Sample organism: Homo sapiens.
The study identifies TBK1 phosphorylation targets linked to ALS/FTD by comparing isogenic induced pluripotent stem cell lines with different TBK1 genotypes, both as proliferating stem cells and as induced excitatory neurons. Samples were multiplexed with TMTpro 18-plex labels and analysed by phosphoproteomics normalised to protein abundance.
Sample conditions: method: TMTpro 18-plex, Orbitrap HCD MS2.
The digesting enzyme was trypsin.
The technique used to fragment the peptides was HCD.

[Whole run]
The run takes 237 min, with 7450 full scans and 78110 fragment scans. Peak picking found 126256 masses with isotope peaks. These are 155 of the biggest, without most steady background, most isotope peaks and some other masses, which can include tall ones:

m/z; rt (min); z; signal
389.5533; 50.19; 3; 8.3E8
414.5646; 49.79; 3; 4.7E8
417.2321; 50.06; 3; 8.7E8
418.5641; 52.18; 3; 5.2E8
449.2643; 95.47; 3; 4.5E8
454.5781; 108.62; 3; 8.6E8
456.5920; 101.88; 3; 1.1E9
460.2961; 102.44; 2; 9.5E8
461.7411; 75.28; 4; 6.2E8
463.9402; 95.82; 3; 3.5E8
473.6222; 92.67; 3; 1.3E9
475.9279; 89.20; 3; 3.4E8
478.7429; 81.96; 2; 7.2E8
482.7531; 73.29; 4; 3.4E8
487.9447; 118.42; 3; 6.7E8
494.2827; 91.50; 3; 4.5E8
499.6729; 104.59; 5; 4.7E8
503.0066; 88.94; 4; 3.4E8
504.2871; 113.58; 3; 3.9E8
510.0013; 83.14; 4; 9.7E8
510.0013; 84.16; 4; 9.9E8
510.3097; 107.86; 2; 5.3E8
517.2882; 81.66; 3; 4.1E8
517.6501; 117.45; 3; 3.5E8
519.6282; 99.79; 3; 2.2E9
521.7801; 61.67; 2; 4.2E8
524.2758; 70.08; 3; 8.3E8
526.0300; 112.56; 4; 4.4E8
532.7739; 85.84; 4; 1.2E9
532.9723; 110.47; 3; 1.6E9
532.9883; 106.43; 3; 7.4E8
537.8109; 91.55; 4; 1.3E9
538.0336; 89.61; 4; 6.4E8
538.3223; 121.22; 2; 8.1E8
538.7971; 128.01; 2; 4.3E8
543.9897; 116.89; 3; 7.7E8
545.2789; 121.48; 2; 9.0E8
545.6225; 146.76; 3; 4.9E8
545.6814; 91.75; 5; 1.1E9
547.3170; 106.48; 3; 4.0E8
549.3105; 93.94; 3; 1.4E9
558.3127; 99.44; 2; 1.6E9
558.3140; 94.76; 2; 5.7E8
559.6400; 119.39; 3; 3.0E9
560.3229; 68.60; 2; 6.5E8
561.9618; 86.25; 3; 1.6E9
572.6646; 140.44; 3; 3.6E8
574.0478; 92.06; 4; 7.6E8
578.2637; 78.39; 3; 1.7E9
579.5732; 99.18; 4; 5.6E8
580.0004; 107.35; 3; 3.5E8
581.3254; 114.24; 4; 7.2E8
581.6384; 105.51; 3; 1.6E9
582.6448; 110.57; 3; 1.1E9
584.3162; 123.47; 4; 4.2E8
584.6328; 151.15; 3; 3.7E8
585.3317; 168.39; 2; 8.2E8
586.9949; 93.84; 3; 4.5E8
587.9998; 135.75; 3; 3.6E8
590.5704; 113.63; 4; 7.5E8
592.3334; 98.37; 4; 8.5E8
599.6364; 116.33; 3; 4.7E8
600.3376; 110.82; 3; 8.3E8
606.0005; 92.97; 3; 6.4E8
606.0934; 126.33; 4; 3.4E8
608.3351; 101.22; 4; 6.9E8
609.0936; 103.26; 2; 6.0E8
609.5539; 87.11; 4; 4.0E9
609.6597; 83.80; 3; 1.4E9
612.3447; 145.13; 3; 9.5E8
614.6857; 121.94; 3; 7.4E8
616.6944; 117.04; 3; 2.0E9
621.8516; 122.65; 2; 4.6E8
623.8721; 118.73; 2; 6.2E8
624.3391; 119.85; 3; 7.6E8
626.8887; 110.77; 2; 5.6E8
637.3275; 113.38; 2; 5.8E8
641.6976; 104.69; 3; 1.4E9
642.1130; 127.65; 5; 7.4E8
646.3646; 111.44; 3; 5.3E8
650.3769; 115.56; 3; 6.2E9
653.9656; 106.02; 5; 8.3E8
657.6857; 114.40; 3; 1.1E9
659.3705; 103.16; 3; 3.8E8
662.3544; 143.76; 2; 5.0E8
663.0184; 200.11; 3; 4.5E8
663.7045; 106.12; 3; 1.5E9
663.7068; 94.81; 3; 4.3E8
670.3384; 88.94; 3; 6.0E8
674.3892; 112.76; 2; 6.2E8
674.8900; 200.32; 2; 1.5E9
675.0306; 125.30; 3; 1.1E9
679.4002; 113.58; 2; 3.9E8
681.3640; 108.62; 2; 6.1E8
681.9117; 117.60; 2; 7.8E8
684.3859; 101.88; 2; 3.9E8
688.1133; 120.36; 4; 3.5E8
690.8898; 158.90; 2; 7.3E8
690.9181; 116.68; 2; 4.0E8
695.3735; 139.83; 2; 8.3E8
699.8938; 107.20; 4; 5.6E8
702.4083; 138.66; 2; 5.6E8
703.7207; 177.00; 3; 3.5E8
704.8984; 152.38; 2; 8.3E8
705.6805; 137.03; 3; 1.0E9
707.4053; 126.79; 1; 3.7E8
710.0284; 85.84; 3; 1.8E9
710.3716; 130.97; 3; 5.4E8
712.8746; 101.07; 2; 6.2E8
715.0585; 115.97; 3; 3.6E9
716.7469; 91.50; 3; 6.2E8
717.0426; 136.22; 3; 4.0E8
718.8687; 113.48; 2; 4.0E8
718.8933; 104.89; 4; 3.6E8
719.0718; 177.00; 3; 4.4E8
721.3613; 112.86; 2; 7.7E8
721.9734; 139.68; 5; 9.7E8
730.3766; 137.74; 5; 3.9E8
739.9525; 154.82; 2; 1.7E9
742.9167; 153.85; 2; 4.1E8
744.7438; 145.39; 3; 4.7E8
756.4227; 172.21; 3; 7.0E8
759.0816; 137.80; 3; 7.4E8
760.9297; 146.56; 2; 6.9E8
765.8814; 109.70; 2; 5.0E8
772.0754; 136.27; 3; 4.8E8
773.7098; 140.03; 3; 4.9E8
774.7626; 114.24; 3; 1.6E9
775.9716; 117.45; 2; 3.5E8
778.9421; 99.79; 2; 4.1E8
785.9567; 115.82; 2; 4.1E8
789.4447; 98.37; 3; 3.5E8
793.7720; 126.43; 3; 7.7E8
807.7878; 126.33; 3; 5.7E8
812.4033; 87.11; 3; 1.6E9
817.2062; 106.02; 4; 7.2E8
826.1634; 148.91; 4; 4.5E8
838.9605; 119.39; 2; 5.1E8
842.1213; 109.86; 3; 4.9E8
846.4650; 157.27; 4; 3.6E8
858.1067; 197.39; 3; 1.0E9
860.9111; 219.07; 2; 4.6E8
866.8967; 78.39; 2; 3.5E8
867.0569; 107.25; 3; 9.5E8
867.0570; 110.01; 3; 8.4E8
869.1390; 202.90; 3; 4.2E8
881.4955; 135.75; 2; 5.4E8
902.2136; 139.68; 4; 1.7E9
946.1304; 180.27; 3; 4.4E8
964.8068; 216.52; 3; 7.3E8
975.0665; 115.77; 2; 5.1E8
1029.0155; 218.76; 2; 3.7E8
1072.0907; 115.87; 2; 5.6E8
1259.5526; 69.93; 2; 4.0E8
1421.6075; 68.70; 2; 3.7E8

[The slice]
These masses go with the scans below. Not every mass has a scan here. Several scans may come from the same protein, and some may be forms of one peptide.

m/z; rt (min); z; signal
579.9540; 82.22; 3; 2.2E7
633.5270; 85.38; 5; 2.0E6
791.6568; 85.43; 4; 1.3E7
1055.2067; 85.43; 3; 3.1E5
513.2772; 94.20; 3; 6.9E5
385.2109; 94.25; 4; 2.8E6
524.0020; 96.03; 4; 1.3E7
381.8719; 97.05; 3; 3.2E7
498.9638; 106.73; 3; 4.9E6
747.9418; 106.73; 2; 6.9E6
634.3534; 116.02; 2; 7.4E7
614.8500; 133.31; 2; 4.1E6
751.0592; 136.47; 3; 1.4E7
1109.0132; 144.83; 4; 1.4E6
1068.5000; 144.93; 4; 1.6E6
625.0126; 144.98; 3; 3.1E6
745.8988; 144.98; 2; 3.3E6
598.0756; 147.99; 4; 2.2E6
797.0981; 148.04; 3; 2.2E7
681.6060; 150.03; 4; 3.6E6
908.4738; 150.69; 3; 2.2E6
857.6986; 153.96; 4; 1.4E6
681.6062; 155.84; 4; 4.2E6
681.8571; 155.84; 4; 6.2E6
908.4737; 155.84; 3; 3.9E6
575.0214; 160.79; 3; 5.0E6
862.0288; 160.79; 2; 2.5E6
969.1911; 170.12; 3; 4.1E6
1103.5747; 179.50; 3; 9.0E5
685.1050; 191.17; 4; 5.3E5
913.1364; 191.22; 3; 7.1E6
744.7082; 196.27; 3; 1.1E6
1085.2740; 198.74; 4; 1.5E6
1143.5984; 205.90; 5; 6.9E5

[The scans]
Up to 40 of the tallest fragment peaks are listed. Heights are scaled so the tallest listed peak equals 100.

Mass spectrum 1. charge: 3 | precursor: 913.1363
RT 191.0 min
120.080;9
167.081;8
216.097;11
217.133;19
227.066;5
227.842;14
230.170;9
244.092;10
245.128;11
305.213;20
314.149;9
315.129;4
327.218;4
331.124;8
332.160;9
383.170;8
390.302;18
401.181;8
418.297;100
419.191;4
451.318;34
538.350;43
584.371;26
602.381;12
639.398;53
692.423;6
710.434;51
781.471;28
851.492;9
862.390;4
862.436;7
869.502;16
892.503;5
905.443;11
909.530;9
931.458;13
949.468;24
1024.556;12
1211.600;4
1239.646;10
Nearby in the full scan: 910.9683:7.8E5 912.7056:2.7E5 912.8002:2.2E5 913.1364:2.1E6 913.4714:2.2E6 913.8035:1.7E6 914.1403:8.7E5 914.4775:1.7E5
Peak assignments: y_1 451.318; y_2 538.350; y_3 639.398; y_4 710.434; y_5 781.471; y_6 909.530; y_7 1024.556; y_9 1239.646; b_1 418.297; b_8 1211.600; y_4-H2O 692.423; y_6-NH3 892.503; b_3-H3PO4 584.371; b_5-H2O 862.436; b_6-H3PO4 869.502; b_6-H2O 949.468; a_1 390.302; SQ internal 216.097; PF-CO internal 217.133; QD internal 244.092; PF internal 245.128; SPF-H2O internal 314.149; DQA internal 315.129; SQD internal 331.124; SPF internal 332.160; SPFS internal 419.191; Imm-F 120.080; cleaved tag 305.213
Top candidate: (tmtpro)-LPS(ph)PTSPFSSLSQDQAATSK(tmtpro)
Est. probability: 0.45
Alternatives: (tmtpro)-LPSPTS(ph)PFSSLSQDQAATSK(tmtpro) (prob. 0.40); (tmtpro)-LPSPT(ph)SPFSSLSQDQAATSK(tmtpro) (prob. 0.15)
The doubt is over which residue is modified.

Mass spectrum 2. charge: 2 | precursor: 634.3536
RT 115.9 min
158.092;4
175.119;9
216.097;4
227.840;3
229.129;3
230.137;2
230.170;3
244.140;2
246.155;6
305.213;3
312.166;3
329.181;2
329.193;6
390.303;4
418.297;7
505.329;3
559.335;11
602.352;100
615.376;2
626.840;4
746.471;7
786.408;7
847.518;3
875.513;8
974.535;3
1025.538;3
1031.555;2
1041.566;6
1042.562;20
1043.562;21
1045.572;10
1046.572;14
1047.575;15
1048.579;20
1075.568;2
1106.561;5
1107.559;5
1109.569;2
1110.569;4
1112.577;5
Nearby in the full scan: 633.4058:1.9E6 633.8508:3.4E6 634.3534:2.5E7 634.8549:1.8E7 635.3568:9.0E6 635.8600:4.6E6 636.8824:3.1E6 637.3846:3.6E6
Peak assignments: y_1 175.119; y_2 246.155; b_1 418.297; b_2 505.329; b_4 746.471; b_5 875.513; y_1-NH3 158.092; y_2-NH3 229.129; y_3-CH4SO 329.193; y_7-CH4SO 786.408; b_3-H2O 615.376; b_7-H2O 1075.568; a_1 390.303; a_5 847.518; p-CH4SO^2 602.352; cleaved tag 305.213
Top candidate: (tmtpro)-ISQLEM(ox)AR
Est. probability: 0.99
Alternatives: none close

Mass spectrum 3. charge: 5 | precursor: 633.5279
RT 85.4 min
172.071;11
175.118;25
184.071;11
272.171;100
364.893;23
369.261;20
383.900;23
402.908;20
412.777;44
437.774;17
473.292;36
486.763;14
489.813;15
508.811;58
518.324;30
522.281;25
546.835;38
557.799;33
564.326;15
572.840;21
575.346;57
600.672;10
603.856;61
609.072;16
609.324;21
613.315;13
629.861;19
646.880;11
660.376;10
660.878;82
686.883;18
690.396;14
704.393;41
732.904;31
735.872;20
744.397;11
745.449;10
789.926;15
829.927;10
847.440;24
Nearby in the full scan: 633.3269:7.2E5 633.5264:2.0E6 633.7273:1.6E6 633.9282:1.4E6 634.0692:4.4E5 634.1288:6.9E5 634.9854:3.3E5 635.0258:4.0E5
Peak assignments: y_1 175.118; y_2 272.171; y_5^2 486.763; y_6^2 522.281; y_7^2 557.799; y_10^2 735.872; b_1^2 369.261; b_2^2 412.777; b_4^2 489.813; b_5^2 518.324; b_6^2 546.835; b_7^2 575.346; b_8^2 603.856; b_10^2 660.878; b_11^2 704.393; b_12^2 732.904; b_13^2 789.926; b_14^2 847.440; y_5-H3PO4^2 437.774; y_6-H3PO4^2 473.292; y_7-H3PO4^2 508.811; y_8-H3PO4^2 572.840; y_8-NH3^2 613.315; y_9-H3PO4^2 629.861; y_10-H3PO4^2 686.883; y_11-H3PO4^2 744.397; y_13-H3PO4^2 829.927; GN internal 172.071
Top candidate: (tmtpro)-K(tmtpro)SPGGGGGGGSGNDNNQAATK(tmtpro)S(ph)PR
Est. probability: 0.90
Alternatives: (tmtpro)-K(tmtpro)SPGGGGGGGSGNDNNQAAT(ph)K(tmtpro)SPR (prob. 0.05)
The doubt is over which residue is modified.

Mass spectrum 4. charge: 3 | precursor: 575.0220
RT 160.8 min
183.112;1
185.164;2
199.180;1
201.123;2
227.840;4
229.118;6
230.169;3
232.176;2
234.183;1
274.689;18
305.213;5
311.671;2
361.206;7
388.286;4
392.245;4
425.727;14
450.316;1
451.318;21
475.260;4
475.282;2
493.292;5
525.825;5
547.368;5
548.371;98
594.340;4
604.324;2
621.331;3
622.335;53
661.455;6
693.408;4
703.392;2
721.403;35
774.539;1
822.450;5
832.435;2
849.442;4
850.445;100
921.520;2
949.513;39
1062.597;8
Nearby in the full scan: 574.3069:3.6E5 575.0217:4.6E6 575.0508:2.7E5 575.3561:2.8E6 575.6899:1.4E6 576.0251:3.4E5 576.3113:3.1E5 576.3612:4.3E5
Peak assignments: y_1 451.318; y_2 548.371; y_2^2 274.689; y_3 661.455; y_4 774.539; b_1 392.245; b_2 493.292; b_3 622.335; b_4 721.403; b_5 850.445; b_6 949.513; b_7 1062.597; b_2-H2O 475.282; b_3-H2O 604.324; b_4-H2O 703.392; b_5-H2O 832.435; a_3 594.340; a_4 693.408; a_5 822.450; a_6 921.520; EV-CO internal 201.123; EV internal 229.118; cleaved tag 305.213
Top candidate: (tmtpro)-STEVEVLLPK(tmtpro)
Est. probability: 0.99
Alternatives: none close

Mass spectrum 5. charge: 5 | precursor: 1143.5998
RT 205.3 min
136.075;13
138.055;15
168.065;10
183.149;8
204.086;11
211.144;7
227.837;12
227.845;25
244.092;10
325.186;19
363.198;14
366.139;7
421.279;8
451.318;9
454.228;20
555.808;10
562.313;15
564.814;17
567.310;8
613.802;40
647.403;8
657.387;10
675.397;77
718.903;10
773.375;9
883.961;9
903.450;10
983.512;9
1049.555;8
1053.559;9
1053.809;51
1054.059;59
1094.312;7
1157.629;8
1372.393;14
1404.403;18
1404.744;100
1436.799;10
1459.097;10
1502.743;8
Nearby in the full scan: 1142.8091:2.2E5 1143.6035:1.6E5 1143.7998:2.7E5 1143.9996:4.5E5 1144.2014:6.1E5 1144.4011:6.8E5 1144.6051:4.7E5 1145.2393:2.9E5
Peak assignments: y_3 363.198; y_8 903.450; y_10 1436.799; y_10^2 718.903; y_14^2 883.961; y_16^2 1157.629; y_29^3 1372.393; y_30^3 1404.744; y_31^3 1459.097; b_4 773.375; b_6 983.512; b_10 1502.743; b_3-H3PO4 562.313; b_4-H3PO4 675.397; IP-CO internal 183.149; IP internal 211.144; NE internal 244.092; PLN internal 325.186; PPLI internal 421.279; PLNE internal 454.228; PLNEL internal 567.310; Imm-Y 136.075
Top candidate: (tmtpro)-TSS(ph)IPLNELYPPLINLWEGDSEK(tmtpro)DK(tmtpro)DGSADTK(tmtpro)PTQVDTSR
Est. probability: 0.45
Alternatives: (tmtpro)-TS(ph)SIPLNELYPPLINLWEGDSEK(tmtpro)DK(tmtpro)DGSADTK(tmtpro)PTQVDTSR (prob. 0.40); (tmtpro)-T(ph)SSIPLNELYPPLINLWEGDSEK(tmtpro)DK(tmtpro)DGSADTK(tmtpro)PTQVDTSR (prob. 0.05)
The doubt is over which residue is modified.

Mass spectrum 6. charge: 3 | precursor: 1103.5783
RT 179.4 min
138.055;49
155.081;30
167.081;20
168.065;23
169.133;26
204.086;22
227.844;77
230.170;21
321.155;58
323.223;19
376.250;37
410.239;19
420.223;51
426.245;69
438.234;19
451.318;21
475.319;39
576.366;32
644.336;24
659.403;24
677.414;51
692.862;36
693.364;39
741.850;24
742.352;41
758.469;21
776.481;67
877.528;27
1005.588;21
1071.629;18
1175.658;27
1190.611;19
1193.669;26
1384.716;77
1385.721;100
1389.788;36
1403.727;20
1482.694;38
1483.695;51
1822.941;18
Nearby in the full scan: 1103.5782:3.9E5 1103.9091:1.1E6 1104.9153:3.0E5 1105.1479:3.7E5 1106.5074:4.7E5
Peak assignments: y_4 426.245; y_13 1482.694; y_13^2 741.850; b_1 376.250; b_2 475.319; b_3 576.366; b_4 677.414; b_5 776.481; b_6 877.528; b_7 1005.588; b_9 1193.669; b_11 1389.788; y_11-H3PO4 1190.611; y_12-H3PO4^2 644.336; y_13-H3PO4 1384.716; y_13-H3PO4^2 692.862; b_4-H2O 659.403; b_5-H2O 758.469; b_9-H2O 1175.658; PG internal 155.081; PGPSV internal 438.234; y_13-H3PO4^2+i 693.364; y_13^2+i 742.352; y_13-H3PO4+i 1385.721; y_13+i 1483.695
Top candidate: (tmtpro)-AVTTVTQSTPVPGPSVPPPEELQVS(ph)PGPR
Est. probability: 0.90
Alternatives: none close

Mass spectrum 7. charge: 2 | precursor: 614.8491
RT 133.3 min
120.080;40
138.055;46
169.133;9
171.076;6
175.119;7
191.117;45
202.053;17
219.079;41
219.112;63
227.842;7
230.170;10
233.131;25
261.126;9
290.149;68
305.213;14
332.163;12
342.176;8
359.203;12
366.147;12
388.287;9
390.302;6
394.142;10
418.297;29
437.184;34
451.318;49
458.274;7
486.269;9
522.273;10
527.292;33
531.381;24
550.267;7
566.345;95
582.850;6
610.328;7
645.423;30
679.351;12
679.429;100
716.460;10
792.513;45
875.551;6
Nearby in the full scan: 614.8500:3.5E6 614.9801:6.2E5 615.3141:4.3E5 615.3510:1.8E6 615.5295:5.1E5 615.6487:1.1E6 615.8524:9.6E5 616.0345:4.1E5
Peak assignments: y_1 451.318; y_2 566.345; y_3 679.429; y_4 792.513; b_2 219.112; b_3 290.149; b_4 437.184; b_5 550.267; y_5-CH4SO 875.551; b_5-CH4SO 486.269; a_2 191.117; a_5 522.273; p-CH4SO^2 582.850; AM(ox) internal 219.079; M(ox)I-CO internal 233.131; M(ox)I internal 261.126; AM(ox)I internal 332.163; FAM(ox) internal 366.147; Imm-F 120.080; cleaved tag 305.213
Top candidate: AFAM(ox)IIDK(tmtpro)
Est. probability: 0.99
Alternatives: none close

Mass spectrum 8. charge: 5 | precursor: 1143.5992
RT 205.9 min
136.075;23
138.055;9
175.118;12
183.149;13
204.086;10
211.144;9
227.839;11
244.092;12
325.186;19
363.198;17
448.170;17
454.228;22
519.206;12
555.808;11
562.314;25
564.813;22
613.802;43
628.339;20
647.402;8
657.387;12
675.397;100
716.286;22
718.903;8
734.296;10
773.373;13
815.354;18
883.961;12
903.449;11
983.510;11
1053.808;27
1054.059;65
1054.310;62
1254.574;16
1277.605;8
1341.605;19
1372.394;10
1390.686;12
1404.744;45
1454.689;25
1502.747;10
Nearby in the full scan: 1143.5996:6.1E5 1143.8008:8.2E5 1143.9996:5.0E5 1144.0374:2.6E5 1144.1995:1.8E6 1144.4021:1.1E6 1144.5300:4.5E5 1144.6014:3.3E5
Peak assignments: y_1 175.118; y_3 363.198; y_8 903.449; y_10^2 718.903; y_14^2 883.961; y_29^3 1372.394; y_30^3 1404.744; b_4 773.373; b_6 983.510; b_10 1502.747; b_3-H3PO4 562.314; b_4-H3PO4 675.397; PLN internal 325.186; PLNE internal 454.228; Imm-Y 136.075
Top candidate: (tmtpro)-TSS(ph)IPLNELYPPLINLWEGDSEK(tmtpro)DK(tmtpro)DGSADTK(tmtpro)PTQVDTSR
Est. probability: 0.40
Alternatives: (tmtpro)-TS(ph)SIPLNELYPPLINLWEGDSEK(tmtpro)DK(tmtpro)DGSADTK(tmtpro)PTQVDTSR (prob. 0.40); (tmtpro)-T(ph)SSIPLNELYPPLINLWEGDSEK(tmtpro)DK(tmtpro)DGSADTK(tmtpro)PTQVDTSR (prob. 0.05)
The doubt is over which residue is modified.

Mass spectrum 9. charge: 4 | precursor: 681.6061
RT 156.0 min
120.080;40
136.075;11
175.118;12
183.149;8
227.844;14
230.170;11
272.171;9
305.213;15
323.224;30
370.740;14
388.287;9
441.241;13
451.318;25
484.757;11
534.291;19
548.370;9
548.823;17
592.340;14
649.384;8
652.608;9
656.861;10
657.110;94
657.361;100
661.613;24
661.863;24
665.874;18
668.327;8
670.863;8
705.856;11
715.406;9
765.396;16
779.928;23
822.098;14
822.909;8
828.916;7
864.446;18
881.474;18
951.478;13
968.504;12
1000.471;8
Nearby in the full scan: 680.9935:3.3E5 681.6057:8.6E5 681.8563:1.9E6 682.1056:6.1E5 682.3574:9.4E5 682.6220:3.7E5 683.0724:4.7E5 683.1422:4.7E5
Peak assignments: y_1 175.118; y_2 272.171; y_7 881.474; y_7^2 441.241; y_8 968.504; y_8^2 484.757; y_9^2 534.291; y_13^2 765.396; y_14^2 822.909; b_11^2 828.916; y_5-NH3 668.327; y_7-NH3 864.446; y_8-NH3 951.478; b_4-H3PO4^2 370.740; b_7-H3PO4^2 548.823; b_8-H3PO4^2 592.340; b_9-H3PO4^2 665.874; b_9-H2O^2 705.856; b_10-H3PO4^2 715.406; b_11-H3PO4^2 779.928; p-H3PO4^4 657.110; Imm-F 120.080; cleaved tag 305.213; p-H3PO4^4+i 657.361
Top candidate: (tmtpro)-RPLS(ph)IQDSFVEVSPVC(cam)PRPR
Est. probability: 0.99
Alternatives: none close

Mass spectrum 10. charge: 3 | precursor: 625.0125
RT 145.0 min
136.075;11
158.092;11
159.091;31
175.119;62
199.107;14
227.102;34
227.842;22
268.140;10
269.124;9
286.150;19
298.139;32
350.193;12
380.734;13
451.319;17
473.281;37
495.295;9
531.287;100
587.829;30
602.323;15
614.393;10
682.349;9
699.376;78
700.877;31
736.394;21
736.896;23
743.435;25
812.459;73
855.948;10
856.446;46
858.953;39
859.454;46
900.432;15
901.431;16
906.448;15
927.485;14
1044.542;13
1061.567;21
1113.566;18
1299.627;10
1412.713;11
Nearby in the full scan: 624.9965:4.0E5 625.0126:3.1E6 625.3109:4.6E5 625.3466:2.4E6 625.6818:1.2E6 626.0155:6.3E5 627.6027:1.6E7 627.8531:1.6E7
Peak assignments: y_1 175.119; y_4 473.281; y_5 602.323; y_6 699.376; y_6^2 350.193; y_7 812.459; y_8 927.485; y_9 1113.566; y_11 1299.627; y_12 1412.713; b_4^2 380.734; b_6 1061.567; b_6^2 531.287; b_7^2 587.829; b_9^2 700.877; b_10^2 736.394; y_1-NH3 158.092; y_2-NH3 286.150; y_6-NH3 682.349; b_3-NH3 614.393; b_4-NH3 743.435; b_6-NH3 1044.542; PE-CO internal 199.107; PE internal 227.102; PEA internal 298.139; Imm-W 159.091; b_10^2+i 736.896
Top candidate: (tmtpro)-RLGEWDLPEAVQR
Est. probability: 0.99
Alternatives: none close

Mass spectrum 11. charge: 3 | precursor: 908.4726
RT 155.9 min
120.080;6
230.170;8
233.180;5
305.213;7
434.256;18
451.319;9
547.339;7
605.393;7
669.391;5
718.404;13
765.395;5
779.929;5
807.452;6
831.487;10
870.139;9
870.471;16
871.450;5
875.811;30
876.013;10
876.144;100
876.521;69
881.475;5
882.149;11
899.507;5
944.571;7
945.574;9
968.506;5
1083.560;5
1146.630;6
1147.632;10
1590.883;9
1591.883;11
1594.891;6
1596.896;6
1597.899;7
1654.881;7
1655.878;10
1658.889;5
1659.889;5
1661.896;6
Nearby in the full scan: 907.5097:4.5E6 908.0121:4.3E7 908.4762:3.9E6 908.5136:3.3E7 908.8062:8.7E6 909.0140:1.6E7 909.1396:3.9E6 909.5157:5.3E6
Same neutral mass as scan 9, in a different charge state and at about the same time. Shared peaks include that scan's y_7, y_8 and y_13^2.
Peak assignments: y_7 881.475; y_8 968.506; y_13^2 765.395; b_11-H3PO4^2 779.929; p-H3PO4^3 875.811; Imm-F 120.080; cleaved tag 305.213
Top candidate: (tmtpro)-RPLS(ph)IQDSFVEVSPVC(cam)PRPR
Est. probability: 0.55
Alternatives: none close
Probable co-eluting peptide: (tmtpro)-EIGNIISDAM(ox)K(tmtpro)/2 at m/z 908.01, with y_1 451.319; b_2 547.339; y_3 669.391; b_4 718.404; b_5 831.487; y_5 871.450; b_6 944.571; b_8 1146.630

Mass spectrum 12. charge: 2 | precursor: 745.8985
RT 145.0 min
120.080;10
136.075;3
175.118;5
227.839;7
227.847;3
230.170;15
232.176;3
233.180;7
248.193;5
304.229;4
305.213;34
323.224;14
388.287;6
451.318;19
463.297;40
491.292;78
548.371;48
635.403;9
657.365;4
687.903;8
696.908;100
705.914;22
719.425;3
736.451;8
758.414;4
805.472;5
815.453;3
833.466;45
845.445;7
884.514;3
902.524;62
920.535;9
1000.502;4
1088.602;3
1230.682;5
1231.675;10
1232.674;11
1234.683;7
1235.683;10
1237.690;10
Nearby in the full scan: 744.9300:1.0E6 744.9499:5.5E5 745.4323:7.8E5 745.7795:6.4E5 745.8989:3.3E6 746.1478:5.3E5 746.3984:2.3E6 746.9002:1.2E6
Peak assignments: y_1 451.318; y_2 548.371; y_3 635.403; y_4 736.451; y_6 1000.502; b_1 491.292; y_4-NH3 719.425; y_5-H3PO4 805.472; y_6-H3PO4 902.524; b_3-H3PO4 657.365; b_4-H3PO4 758.414; b_5-H3PO4 845.445; a_1 463.297; p-H3PO4^2 696.908; cleaved tag 305.213
Top candidate: (tmtpro)-WPS(ph)TSPK(tmtpro)
Est. probability: 0.98
Alternatives: none close

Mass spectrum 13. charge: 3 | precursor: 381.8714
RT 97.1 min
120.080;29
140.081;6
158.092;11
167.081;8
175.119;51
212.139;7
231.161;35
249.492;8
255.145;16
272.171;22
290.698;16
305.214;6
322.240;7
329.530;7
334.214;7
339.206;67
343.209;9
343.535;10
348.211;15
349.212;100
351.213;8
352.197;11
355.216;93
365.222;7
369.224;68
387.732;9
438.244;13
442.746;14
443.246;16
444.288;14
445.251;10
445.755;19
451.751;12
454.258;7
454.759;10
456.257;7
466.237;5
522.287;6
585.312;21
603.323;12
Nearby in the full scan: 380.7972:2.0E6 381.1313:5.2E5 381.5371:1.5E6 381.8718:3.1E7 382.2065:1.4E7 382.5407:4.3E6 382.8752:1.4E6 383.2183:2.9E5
Peak assignments: nothing assigned
Top candidate: no confident match

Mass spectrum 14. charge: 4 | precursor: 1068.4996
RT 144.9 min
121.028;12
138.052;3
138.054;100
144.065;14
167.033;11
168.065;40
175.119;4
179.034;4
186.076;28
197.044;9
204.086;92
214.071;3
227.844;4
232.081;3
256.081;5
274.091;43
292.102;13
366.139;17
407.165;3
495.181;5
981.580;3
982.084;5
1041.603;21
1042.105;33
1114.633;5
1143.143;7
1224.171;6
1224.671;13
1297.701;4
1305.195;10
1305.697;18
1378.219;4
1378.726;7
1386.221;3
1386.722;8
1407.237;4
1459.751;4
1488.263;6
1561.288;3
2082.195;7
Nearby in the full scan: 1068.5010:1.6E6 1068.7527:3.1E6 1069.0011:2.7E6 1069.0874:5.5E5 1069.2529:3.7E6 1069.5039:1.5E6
Peak assignments: nothing assigned
Top candidate: no peptide assigned

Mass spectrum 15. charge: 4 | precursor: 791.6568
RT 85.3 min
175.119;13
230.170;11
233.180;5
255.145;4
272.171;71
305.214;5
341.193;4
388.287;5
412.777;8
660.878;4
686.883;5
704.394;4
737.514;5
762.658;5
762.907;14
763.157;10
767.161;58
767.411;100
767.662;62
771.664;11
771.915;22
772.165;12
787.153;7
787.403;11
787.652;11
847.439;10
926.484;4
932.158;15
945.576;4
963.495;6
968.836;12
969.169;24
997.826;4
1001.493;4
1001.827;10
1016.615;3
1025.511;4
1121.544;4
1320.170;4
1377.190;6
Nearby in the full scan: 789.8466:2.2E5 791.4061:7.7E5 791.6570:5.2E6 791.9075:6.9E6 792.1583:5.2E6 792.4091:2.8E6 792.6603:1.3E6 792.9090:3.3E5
The same neutral mass as scan 3, in a different charge state and at about the same time. The peaks in common include that scan's b_2^2, b_10^2, b_11^2, b_14^2, y_1 and y_2.
Peak assignments: y_1 175.119; y_2 272.171; b_1 737.514; b_2^2 412.777; b_10^2 660.878; b_11^2 704.394; b_14^2 847.439; b_17^2 1025.511; y_2-NH3 255.145; y_3-H3PO4 341.193; y_6-H3PO4 945.576; y_7-H3PO4 1016.615; y_10-H3PO4^2 686.883; y_22-H3PO4^2 1121.544; p-H3PO4^4 767.161; p-H2O^4 787.153; p-NH3^4 787.403; cleaved tag 305.214; p-H3PO4^4+i 767.411; p-H3PO4^4+2i 767.662; p-NH3^4+i 787.652
Top candidate: (tmtpro)-K(tmtpro)SPGGGGGGGSGNDNNQAATK(tmtpro)S(ph)PR
Est. probability: 0.90
Alternatives: none close

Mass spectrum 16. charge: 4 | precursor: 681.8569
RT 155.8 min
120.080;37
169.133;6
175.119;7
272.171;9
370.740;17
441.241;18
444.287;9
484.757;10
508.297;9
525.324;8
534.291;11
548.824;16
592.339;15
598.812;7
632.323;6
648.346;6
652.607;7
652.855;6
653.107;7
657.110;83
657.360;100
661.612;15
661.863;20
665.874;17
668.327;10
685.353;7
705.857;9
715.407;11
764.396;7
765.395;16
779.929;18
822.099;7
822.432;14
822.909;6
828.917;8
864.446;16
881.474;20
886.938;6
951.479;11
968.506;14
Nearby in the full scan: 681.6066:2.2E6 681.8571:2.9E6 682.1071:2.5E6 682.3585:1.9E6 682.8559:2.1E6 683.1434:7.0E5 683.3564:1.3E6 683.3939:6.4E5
Peak assignments: y_1 175.119; y_2 272.171; y_4 525.324; y_5 685.353; y_7 881.474; y_7^2 441.241; y_8 968.506; y_8^2 484.757; y_9^2 534.291; y_10^2 598.812; y_11^2 648.346; y_13^2 765.395; y_14^2 822.909; y_15^2 886.938; b_10^2 764.396; b_11^2 828.917; y_4-NH3 508.297; y_5-NH3 668.327; y_7-NH3 864.446; y_8-NH3 951.479; b_4-H3PO4^2 370.740; b_7-H3PO4^2 548.824; b_8-H3PO4^2 592.339; b_8-H2O^2 632.323; b_9-H3PO4^2 665.874; b_9-H2O^2 705.857; b_10-H3PO4^2 715.407; b_11-H3PO4^2 779.929; p-H3PO4^4 657.110; Imm-F 120.080; p-H3PO4^4+i 657.360
Top candidate: (tmtpro)-RPLS(ph)IQDSFVEVSPVC(cam)PRPR picked at isotope +1
Est. probability: 0.99
Alternatives: none close

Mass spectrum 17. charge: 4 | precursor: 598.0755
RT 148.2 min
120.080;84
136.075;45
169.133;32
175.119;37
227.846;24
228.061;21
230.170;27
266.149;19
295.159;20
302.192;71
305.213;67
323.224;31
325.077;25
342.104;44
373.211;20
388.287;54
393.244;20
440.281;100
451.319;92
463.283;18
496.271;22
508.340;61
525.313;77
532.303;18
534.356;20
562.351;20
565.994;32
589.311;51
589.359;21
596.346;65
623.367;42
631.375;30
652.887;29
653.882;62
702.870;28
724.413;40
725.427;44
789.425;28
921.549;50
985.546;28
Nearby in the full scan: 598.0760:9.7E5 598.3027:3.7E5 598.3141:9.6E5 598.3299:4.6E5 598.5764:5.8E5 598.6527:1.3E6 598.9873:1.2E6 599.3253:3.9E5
Peak assignments: y_1 175.119; y_5 589.311; y_5^2 295.159; y_7 789.425; y_9 985.546; b_2 463.283; b_7^2 702.870; y_5-CH4SO 525.313; y_7-CH4SO 725.427; y_9-CH4SO 921.549; b_3-H3PO4 532.303; b_4-H3PO4 631.375; b_6-H3PO4^2 589.359; b_7-H3PO4^2 653.882; cleaved tag 305.213
Top candidate: (tmtpro)-SAS(ph)VNK(tmtpro)EPVSLPGIM(ox)R
Est. probability: 0.95
Alternatives: none close

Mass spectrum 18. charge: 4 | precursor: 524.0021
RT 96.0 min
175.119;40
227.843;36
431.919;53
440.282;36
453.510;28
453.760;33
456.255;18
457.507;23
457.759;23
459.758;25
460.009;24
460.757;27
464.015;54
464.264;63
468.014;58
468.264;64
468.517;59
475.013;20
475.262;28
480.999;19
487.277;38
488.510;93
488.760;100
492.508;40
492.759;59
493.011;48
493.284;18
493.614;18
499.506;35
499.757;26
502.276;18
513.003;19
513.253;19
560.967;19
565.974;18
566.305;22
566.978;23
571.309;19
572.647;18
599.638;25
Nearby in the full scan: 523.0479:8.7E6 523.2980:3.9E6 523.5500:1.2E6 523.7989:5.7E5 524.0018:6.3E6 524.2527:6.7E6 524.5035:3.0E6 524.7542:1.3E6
Peak assignments: nothing assigned
Top candidate: not identified

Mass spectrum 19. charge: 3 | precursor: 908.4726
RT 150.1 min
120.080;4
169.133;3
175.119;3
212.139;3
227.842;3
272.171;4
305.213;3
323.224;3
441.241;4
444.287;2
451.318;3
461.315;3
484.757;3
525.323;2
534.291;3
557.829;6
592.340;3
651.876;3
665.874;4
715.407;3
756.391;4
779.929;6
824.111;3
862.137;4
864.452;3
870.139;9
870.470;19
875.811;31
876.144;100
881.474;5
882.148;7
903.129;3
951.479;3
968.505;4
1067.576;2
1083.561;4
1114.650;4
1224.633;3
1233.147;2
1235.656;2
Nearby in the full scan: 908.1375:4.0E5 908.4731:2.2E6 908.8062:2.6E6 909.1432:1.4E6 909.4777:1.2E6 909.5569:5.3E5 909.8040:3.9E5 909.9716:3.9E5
The same neutral mass as scan 9, at another charge, but 6 min earlier. A modification may sit on another residue here, which would move the fragments between the two sites. The peaks in common include that scan's y_1, y_2, y_7, y_7^2, y_8, y_8^2 and y_9^2.
Peak assignments: y_1 175.119; y_2 272.171; y_4 525.323; y_7 881.474; y_7^2 441.241; y_8 968.505; y_8^2 484.757; y_9 1067.576; y_9^2 534.291; b_1 461.315; b_7 1114.650; b_7^2 557.829; y_7-NH3 864.452; y_8-NH3 951.479; y_13-H3PO4^2 756.391; b_8-H3PO4^2 592.340; b_9-H3PO4^2 665.874; b_10-H3PO4^2 715.407; b_11-H3PO4^2 779.929; p-H3PO4^3 875.811; Imm-F 120.080; cleaved tag 305.213
Top candidate: (tmtpro)-RPLSIQDS(ph)FVEVSPVC(cam)PRPR
Est. probability: 0.99
Alternatives: none close

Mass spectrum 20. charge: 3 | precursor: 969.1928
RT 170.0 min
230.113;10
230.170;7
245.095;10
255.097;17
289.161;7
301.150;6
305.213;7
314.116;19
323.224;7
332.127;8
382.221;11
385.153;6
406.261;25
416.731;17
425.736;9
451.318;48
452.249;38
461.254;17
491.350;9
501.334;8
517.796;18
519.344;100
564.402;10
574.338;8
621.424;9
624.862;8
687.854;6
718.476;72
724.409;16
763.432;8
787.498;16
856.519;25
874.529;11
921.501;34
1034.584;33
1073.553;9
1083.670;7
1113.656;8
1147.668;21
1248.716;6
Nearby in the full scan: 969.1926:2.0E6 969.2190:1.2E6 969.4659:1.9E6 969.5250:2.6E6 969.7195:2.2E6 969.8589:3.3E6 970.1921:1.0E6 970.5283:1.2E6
Peak assignments: y_1 451.318; y_2 564.402; y_3 621.424; y_4 718.476; y_7 1073.553; b_1 406.261; b_2 519.344; b_4 763.432; b_6 921.501; b_7 1034.584; b_8 1147.668; b_9 1248.716; y_5-H3PO4 787.498; y_6-H3PO4 874.529; b_2-H2O 501.334; b_8-CH4SO 1083.670; a_2 491.350; TQ internal 230.113; PM(ox) internal 245.095; TQA internal 301.150; PM(ox)S-H2O internal 314.116; PM(ox)S internal 332.127; cleaved tag 305.213
Top candidate: (tmtpro)-TIPM(ox)SAIITQAGATGVTSS(ph)PGIK(tmtpro)
Est. probability: 0.95
Alternatives: none close

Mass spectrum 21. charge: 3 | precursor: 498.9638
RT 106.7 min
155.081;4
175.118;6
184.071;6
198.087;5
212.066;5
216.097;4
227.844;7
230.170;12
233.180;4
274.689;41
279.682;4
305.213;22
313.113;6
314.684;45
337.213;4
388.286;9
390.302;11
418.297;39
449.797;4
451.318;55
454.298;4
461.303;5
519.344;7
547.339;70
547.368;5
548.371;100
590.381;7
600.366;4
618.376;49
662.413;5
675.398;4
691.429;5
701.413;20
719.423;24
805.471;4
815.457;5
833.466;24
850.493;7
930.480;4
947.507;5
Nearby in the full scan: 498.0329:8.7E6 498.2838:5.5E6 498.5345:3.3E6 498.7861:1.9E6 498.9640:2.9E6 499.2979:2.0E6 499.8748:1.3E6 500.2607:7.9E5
Peak assignments: y_1 451.318; y_2 548.371; y_2^2 274.689; y_3 662.413; b_1 418.297; b_2 547.339; b_3 618.376; b_4 719.423; b_5 833.466; b_6 947.507; b_3-H2O 600.366; b_4-H2O 701.413; b_5-H2O 815.457; b_6-NH3 930.480; a_1 390.302; a_2 519.344; a_3 590.381; a_4 691.429; a_5 805.471; TN-H2O internal 198.087; TN internal 216.097; cleaved tag 305.213
Top candidate: (tmtpro)-LEATNNPK(tmtpro)
Est. probability: 0.99
Alternatives: none close

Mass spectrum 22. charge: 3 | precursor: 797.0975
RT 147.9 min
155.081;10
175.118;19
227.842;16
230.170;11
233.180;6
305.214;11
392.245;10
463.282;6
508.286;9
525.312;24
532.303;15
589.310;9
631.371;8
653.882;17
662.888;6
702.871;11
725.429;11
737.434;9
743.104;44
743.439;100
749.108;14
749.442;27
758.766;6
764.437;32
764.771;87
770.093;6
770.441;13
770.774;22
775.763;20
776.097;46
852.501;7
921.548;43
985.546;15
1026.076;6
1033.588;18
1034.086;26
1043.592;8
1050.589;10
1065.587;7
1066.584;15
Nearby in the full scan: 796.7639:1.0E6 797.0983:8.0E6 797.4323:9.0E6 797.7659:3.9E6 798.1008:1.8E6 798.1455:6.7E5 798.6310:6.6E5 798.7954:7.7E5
The same neutral mass as scan 17, in a different charge state and at about the same time. Shared peaks include scan 17's b_2, b_7^2, y_1, y_5 and y_9.
Peak assignments: y_1 175.118; y_5 589.310; y_9 985.546; b_1 392.245; b_2 463.282; b_7^2 702.871; y_5-CH4SO 525.312; y_7-CH4SO 725.429; y_9-CH4SO 921.548; y_10-CH4SO 1050.589; b_3-H3PO4 532.303; b_4-H3PO4 631.371; b_7-H3PO4^2 653.882; p-H3PO4^3 764.437; p-CH4SO^3 775.763; cleaved tag 305.214; p-CH4SO^3+i 776.097
Top candidate: (tmtpro)-SAS(ph)VNK(tmtpro)EPVSLPGIM(ox)R
Est. probability: 0.90
Alternatives: none close

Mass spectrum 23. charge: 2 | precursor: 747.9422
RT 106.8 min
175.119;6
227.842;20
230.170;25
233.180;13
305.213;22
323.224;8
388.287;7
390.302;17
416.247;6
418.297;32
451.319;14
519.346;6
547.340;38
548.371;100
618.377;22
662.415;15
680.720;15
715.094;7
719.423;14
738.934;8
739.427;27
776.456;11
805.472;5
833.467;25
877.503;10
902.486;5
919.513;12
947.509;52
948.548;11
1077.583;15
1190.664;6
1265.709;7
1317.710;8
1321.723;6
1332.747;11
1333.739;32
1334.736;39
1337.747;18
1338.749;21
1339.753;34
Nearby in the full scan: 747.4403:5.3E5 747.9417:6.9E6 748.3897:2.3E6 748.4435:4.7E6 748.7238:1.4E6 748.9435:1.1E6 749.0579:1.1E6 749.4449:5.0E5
The same neutral mass as scan 21, at another charge and at about the same time. The peaks in common include that scan's b_2, b_3, b_4, b_5, b_6, y_1, y_2 and y_3.
Peak assignments: y_1 451.319; y_2 548.371; y_3 662.415; y_4 776.456; y_5 877.503; y_6 948.548; y_7 1077.583; b_1 418.297; b_2 547.340; b_3 618.377; b_4 719.423; b_5 833.467; b_6 947.509; a_1 390.302; a_2 519.346; a_5 805.472; a_6 919.513; p-H2O^2 738.934; p-NH3^2 739.427; cleaved tag 305.213
Top candidate: (tmtpro)-LEATNNPK(tmtpro)
Est. probability: 0.99
Alternatives: none close

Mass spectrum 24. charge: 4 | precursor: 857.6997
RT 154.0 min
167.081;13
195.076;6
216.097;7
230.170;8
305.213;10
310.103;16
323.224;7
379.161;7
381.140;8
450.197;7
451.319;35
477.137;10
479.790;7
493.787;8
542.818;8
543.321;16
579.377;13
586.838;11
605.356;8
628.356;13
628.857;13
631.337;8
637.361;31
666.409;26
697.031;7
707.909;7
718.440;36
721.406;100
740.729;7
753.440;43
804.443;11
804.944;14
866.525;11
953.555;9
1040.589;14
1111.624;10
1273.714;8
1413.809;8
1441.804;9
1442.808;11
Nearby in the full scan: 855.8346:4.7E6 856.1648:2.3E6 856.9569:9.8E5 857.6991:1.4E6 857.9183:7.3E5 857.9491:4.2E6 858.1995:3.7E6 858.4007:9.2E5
Peak assignments: y_1 451.319; y_2 579.377; y_3 666.409; y_4 753.440; y_5 866.525; y_6 953.555; y_7 1040.589; y_8 1111.624; b_6^2 493.787; b_7^2 543.321; b_8^2 586.838; b_9 1273.714; b_9^2 637.361; b_11 1441.804; b_11^2 721.406; b_9-H2O^2 628.356; b_13-H3PO4^2 804.443; a_11 1413.809; SQ internal 216.097; PS(ph)PD internal 477.137; cleaved tag 305.213; b_9-H2O^2+i 628.857; b_13-H3PO4^2+i 804.944; b_11+i 1442.808
Top candidate: (tmtpro)-RTPNNVVSTPAPS(ph)PDASQLASSLSSQK(tmtpro)
Est. probability: 0.95
Alternatives: none close

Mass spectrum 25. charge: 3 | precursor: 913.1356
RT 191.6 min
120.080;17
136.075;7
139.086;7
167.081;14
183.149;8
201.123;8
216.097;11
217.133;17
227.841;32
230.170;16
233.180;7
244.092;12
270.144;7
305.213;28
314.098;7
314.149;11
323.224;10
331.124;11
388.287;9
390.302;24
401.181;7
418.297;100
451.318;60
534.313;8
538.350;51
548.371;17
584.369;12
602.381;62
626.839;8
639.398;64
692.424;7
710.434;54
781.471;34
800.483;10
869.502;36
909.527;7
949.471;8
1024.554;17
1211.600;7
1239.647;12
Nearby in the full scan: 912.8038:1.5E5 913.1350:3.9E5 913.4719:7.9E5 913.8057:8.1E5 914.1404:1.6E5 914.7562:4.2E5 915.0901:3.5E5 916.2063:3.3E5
Peak assignments: y_1 451.318; y_2 538.350; y_3 639.398; y_4 710.434; y_5 781.471; y_6 909.527; y_7 1024.554; y_9 1239.647; b_1 418.297; b_3 602.381; b_5 800.483; b_8 1211.600; y_4-H2O 692.424; b_3-H2O 584.369; b_6-H3PO4 869.502; b_6-H2O 949.471; a_1 390.302; SL internal 201.123; SQ internal 216.097; QD internal 244.092; SQD internal 331.124; Imm-F 120.080; cleaved tag 305.213
Top candidate: (tmtpro)-LPSPTS(ph)PFSSLSQDQAATSK(tmtpro)
Est. probability: 0.98
Alternatives: none close

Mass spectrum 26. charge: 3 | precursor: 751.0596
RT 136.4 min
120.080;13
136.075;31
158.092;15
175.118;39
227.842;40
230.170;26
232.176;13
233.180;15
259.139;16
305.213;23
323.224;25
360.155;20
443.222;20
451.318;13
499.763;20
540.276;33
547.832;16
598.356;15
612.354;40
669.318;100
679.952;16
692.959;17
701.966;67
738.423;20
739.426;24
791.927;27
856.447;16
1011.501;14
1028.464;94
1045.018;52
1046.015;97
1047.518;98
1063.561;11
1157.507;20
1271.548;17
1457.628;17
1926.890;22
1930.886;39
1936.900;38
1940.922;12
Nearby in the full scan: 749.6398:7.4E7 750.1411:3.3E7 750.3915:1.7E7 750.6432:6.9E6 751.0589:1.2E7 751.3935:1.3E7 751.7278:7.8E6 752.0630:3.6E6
Peak assignments: y_1 175.118; y_4 540.276; y_5 669.318; y_8 1028.464; y_9 1157.507; y_10 1271.548; y_11 1457.628; b_4^2 547.832; b_5^2 612.354; b_8^2 791.927; b_9^2 856.447; y_1-NH3 158.092; y_2-NH3 259.139; PFD internal 360.155; Imm-F 120.080; Imm-Y 136.075; cleaved tag 305.213
Top candidate: (tmtpro)-GK(tmtpro)WNEPFDETYTR
Est. probability: 0.99
Alternatives: none close

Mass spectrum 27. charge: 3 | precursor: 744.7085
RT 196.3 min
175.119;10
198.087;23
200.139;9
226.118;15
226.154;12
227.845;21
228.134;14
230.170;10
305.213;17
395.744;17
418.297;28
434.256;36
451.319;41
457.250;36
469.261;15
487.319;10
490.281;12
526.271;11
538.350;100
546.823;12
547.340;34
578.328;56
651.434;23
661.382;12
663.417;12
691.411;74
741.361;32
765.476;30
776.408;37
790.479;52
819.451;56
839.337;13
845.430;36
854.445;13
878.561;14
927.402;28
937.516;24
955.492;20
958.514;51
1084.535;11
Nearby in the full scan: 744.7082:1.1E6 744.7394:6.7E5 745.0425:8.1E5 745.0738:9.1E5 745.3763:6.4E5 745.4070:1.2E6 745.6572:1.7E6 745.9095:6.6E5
Peak assignments: y_1 175.119; y_4 457.250; y_7 839.337; b_1 418.297; b_2 578.328; b_3 691.411; b_4 790.479; b_5 937.516; y_5-H3PO4 526.271; y_7-H3PO4 741.361; y_8-H3PO4 854.445; y_9-H3PO4 955.492; y_10-H3PO4 1084.535; a_3 663.417; cleaved tag 305.213
Top candidate: (tmtpro)-IC(cam)LVM(ox)LETLSQS(ph)PQGR
Est. probability: 0.98
Alternatives: none close

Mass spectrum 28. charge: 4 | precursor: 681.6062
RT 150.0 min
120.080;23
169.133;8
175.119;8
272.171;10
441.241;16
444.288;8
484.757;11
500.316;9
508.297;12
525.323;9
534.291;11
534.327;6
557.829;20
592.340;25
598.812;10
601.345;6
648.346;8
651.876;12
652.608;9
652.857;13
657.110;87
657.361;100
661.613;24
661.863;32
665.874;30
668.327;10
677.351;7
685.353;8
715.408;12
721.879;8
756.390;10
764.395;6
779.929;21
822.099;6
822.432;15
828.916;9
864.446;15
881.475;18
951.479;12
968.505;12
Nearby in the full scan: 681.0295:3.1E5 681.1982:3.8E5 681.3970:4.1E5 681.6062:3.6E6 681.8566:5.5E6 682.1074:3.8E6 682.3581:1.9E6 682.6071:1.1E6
Same neutral mass as scan 19, in a different charge state and at about the same time. The peaks in common include that scan's y_1, y_2, y_4, y_7, y_7^2, y_8, y_8^2 and y_9^2.
Peak assignments: y_1 175.119; y_2 272.171; y_4 525.323; y_5 685.353; y_7 881.475; y_7^2 441.241; y_8 968.505; y_8^2 484.757; y_9^2 534.291; y_10^2 598.812; y_11^2 648.346; y_12^2 721.879; b_6^2 500.316; b_7^2 557.829; b_10^2 764.395; b_11^2 828.916; y_4-NH3 508.297; y_5-NH3 668.327; y_7-NH3 864.446; y_8-NH3 951.479; y_13-H3PO4^2 756.390; b_8-H3PO4^2 592.340; b_9-H3PO4^2 665.874; b_10-H3PO4^2 715.408; b_11-H3PO4^2 779.929; p-H3PO4^4 657.110; p-NH3^4 677.351; Imm-F 120.080; p-H3PO4^4+i 657.361
Top candidate: (tmtpro)-RPLSIQDS(ph)FVEVSPVC(cam)PRPR
Est. probability: 0.99
Alternatives: none close

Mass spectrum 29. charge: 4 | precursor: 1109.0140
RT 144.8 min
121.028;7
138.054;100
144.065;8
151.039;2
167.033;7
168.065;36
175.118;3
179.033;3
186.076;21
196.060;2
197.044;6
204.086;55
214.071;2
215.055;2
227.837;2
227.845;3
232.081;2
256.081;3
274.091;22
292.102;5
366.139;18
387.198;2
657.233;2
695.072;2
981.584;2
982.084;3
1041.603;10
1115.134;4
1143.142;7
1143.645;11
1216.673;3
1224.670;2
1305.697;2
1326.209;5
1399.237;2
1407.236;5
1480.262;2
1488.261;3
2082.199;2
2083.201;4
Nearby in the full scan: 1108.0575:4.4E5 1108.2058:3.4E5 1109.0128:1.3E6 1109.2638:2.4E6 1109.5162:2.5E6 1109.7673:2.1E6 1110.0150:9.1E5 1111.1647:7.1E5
Peak assignments: y_1 175.118; y_3 387.198; oxonium HexNAc fragment 138.054; oxonium HexNAc fragment 144.065; oxonium HexNAc-2H2O 168.065; oxonium HexNAc-H2O 186.076; oxonium HexNAc 204.086; oxonium NeuAc-H2O 274.091; oxonium NeuAc 292.102; oxonium HexHexNAc 366.139; oxonium HexHexNAcNeuAc 657.233; Y1^2 1041.603; Y2^2 1143.142; Y1 2082.199; Y2^2+i 1143.645; Y1+i 2083.201
Top candidate: (tmtpro)-K(tmtpro)IN(HexNAc5Hex5Fuc1NeuAc2)SSLQLPDR
Est. probability: 0.90
Alternatives: none close

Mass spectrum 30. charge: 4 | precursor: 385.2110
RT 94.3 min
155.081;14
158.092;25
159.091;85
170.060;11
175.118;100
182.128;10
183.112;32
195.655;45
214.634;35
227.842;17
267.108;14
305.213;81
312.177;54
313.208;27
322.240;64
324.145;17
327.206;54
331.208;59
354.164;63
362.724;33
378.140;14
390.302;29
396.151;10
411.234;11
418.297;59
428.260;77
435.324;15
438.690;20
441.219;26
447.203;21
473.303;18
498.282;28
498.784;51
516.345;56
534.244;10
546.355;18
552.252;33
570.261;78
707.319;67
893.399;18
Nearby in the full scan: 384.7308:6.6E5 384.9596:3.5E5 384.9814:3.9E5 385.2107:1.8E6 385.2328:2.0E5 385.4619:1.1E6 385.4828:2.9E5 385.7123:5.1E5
Peak assignments: y_1 175.118; y_2 312.177; y_3 441.219; y_4 570.261; y_5 707.319; y_5^2 354.164; y_6 893.399; y_6^2 447.203; b_1 418.297; b_2 546.355; y_1-NH3 158.092; y_4-H2O 552.252; y_6-NH3^2 438.690; a_1 390.302; HE internal 267.108; WH internal 324.145; HEE-H2O internal 378.140; HEE internal 396.151; Imm-W 159.091; cleaved tag 305.213
Top candidate: (tmtpro)-IQVWHEEHR
Est. probability: 0.99
Alternatives: none close

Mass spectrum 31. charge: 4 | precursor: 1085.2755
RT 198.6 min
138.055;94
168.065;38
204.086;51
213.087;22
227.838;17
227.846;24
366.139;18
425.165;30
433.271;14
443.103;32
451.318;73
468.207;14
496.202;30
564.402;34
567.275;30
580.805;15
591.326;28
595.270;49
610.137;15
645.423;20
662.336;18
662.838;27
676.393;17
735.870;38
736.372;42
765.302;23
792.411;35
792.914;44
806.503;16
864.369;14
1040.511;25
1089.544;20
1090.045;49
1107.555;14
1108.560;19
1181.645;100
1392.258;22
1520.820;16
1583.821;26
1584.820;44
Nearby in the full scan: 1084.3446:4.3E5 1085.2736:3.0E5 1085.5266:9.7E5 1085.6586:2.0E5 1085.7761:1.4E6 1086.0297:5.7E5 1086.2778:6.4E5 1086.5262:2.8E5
Peak assignments: y_1 451.318; y_2 564.402; y_4 806.503; y_7 1181.645; y_7^2 591.326; b_4 676.393; b_8^2 580.805; b_9^2 662.336; b_10^2 735.870; b_11 1583.821; b_11^2 792.411; b_17^2 1089.544; PPDD internal 425.165; PPDDA internal 496.202; PPDDAV internal 595.270; PS(ph)DDD internal 610.137; b_9^2+i 662.838; b_10^2+i 736.372; b_11^2+i 792.914; b_17^2+i 1090.045; b_11+i 1584.820
Top candidate: (tmtpro)-GTNVM(ox)VTHYFLPPDDAVPS(ph)DDDLGTVPDYNQLK(tmtpro)
Est. probability: 0.60
Alternatives: (tmtpro)-GTNVM(ox)VTHYFLPPDDAVPSDDDLGT(ph)VPDYNQLK(tmtpro) (prob. 0.25)
The doubt is over which residue is modified.

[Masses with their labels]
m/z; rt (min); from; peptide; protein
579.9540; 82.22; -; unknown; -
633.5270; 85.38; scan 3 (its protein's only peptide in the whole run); (tmtpro)-K(tmtpro)SPGGGGGGGSGNDNNQAATK(tmtpro)S(ph)PR (site uncertain); CREBZF (rests on one peptide)
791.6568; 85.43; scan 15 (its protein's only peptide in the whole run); (tmtpro)-K(tmtpro)SPGGGGGGGSGNDNNQAATK(tmtpro)S(ph)PR; CREBZF (rests on one peptide)
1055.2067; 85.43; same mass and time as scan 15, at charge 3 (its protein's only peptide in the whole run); (tmtpro)-K(tmtpro)SPGGGGGGGSGNDNNQAATK(tmtpro)S(ph)PR; CREBZF (rests on one peptide)
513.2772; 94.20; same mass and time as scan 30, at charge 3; (tmtpro)-IQVWHEEHR; MSN
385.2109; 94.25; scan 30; (tmtpro)-IQVWHEEHR; MSN
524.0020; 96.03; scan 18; unknown; -
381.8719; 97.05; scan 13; unknown; -
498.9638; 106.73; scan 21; (tmtpro)-LEATNNPK(tmtpro); LRRN1
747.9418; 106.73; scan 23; (tmtpro)-LEATNNPK(tmtpro); LRRN1
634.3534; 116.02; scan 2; (tmtpro)-ISQLEM(ox)AR; MSN
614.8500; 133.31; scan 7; AFAM(ox)IIDK(tmtpro); PCBP1 (or a close relative)
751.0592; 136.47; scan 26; (tmtpro)-GK(tmtpro)WNEPFDETYTR; SERPINB9
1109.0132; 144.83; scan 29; (tmtpro)-K(tmtpro)IN(HexNAc5Hex5Fuc1NeuAc2)SSLQLPDR; SEMA4B
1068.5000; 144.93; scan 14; unknown; -
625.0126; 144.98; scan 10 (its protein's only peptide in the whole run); (tmtpro)-RLGEWDLPEAVQR; TARS2 (rests on one peptide)
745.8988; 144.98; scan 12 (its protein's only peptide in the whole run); (tmtpro)-WPS(ph)TSPK(tmtpro); KIAA0753 (rests on one peptide)
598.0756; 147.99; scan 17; (tmtpro)-SAS(ph)VNK(tmtpro)EPVSLPGIM(ox)R; LMO7
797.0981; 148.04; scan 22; (tmtpro)-SAS(ph)VNK(tmtpro)EPVSLPGIM(ox)R; LMO7
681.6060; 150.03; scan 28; (tmtpro)-RPLSIQDS(ph)FVEVSPVC(cam)PRPR; SEMA4B
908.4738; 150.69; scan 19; (tmtpro)-RPLSIQDS(ph)FVEVSPVC(cam)PRPR; SEMA4B
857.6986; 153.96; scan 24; (tmtpro)-RTPNNVVSTPAPS(ph)PDASQLASSLSSQK(tmtpro); LMO7
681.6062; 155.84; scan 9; (tmtpro)-RPLS(ph)IQDSFVEVSPVC(cam)PRPR; SEMA4B
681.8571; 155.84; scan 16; (tmtpro)-RPLS(ph)IQDSFVEVSPVC(cam)PRPR picked at isotope +1; SEMA4B
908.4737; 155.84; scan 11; (tmtpro)-RPLS(ph)IQDSFVEVSPVC(cam)PRPR (uncertain); SEMA4B, if the peptide is right
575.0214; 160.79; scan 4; (tmtpro)-STEVEVLLPK(tmtpro); SERPINB9
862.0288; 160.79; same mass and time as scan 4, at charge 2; (tmtpro)-STEVEVLLPK(tmtpro); SERPINB9
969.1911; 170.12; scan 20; (tmtpro)-TIPM(ox)SAIITQAGATGVTSS(ph)PGIK(tmtpro); HCFC1
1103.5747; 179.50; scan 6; (tmtpro)-AVTTVTQSTPVPGPSVPPPEELQVS(ph)PGPR; HCFC1
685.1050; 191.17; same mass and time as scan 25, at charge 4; (tmtpro)-LPSPTS(ph)PFSSLSQDQAATSK(tmtpro); LMO7
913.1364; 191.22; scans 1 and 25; (tmtpro)-LPSPTS(ph)PFSSLSQDQAATSK(tmtpro); LMO7
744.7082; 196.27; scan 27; (tmtpro)-IC(cam)LVM(ox)LETLSQS(ph)PQGR; PCBP1
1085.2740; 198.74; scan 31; (tmtpro)-GTNVM(ox)VTHYFLPPDDAVPS(ph)DDDLGTVPDYNQLK(tmtpro) (site uncertain); HCFC1
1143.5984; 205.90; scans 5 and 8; (tmtpro)-TSS(ph)IPLNELYPPLINLWEGDSEK(tmtpro)DK(tmtpro)DGSADTK(tmtpro)PTQVDTSR (site uncertain); LRRN1

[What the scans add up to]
- Scans 1, 17, 22, 24 and 25: 3 peptides of LIM domain only protein 7 (LMO7, Q8WWI1). These scans cover residues 948-974, 986-1005 and 1491-1506 of its 1683 residues.
- Scans 2 and 30: 2 peptides of Moesin (MSN, P26038). These scans cover residues 172-180 and 428-435 of its 577 residues.
- Scans 4 and 26: 2 peptides of Serpin B9 (SERPINB9, P50453). These scans cover residues 169-181 and 262-271 of its 376 residues.
- Scans 5, 8, 21 and 23: 2 peptides of Leucine-rich repeat neuronal protein 1 (LRRN1, Q6UXK5). These scans cover residues 317-324 and 672-711 of its 716 residues.
- Scans 6, 20 and 31: 3 peptides of Host cell factor 1 (HCFC1, P51610). These scans cover residues 771-793, 1483-1511 and 1820-1852 of its 2035 residues.
- Scans 7 and 27: 2 peptides of Poly(rC)-binding protein 1 (PCBP1, Q15365). These scans cover residues 71-78 and 162-177 of its 356 residues. 1 of the peptides could also come from a close relative.
- Scans 9, 16, 19, 28 and 29: 2 peptides of Semaphorin-4B (SEMA4B, Q9NPR2). These scans cover residues 408-418 and 806-825 of its 837 residues. Scan 11 may belong here too.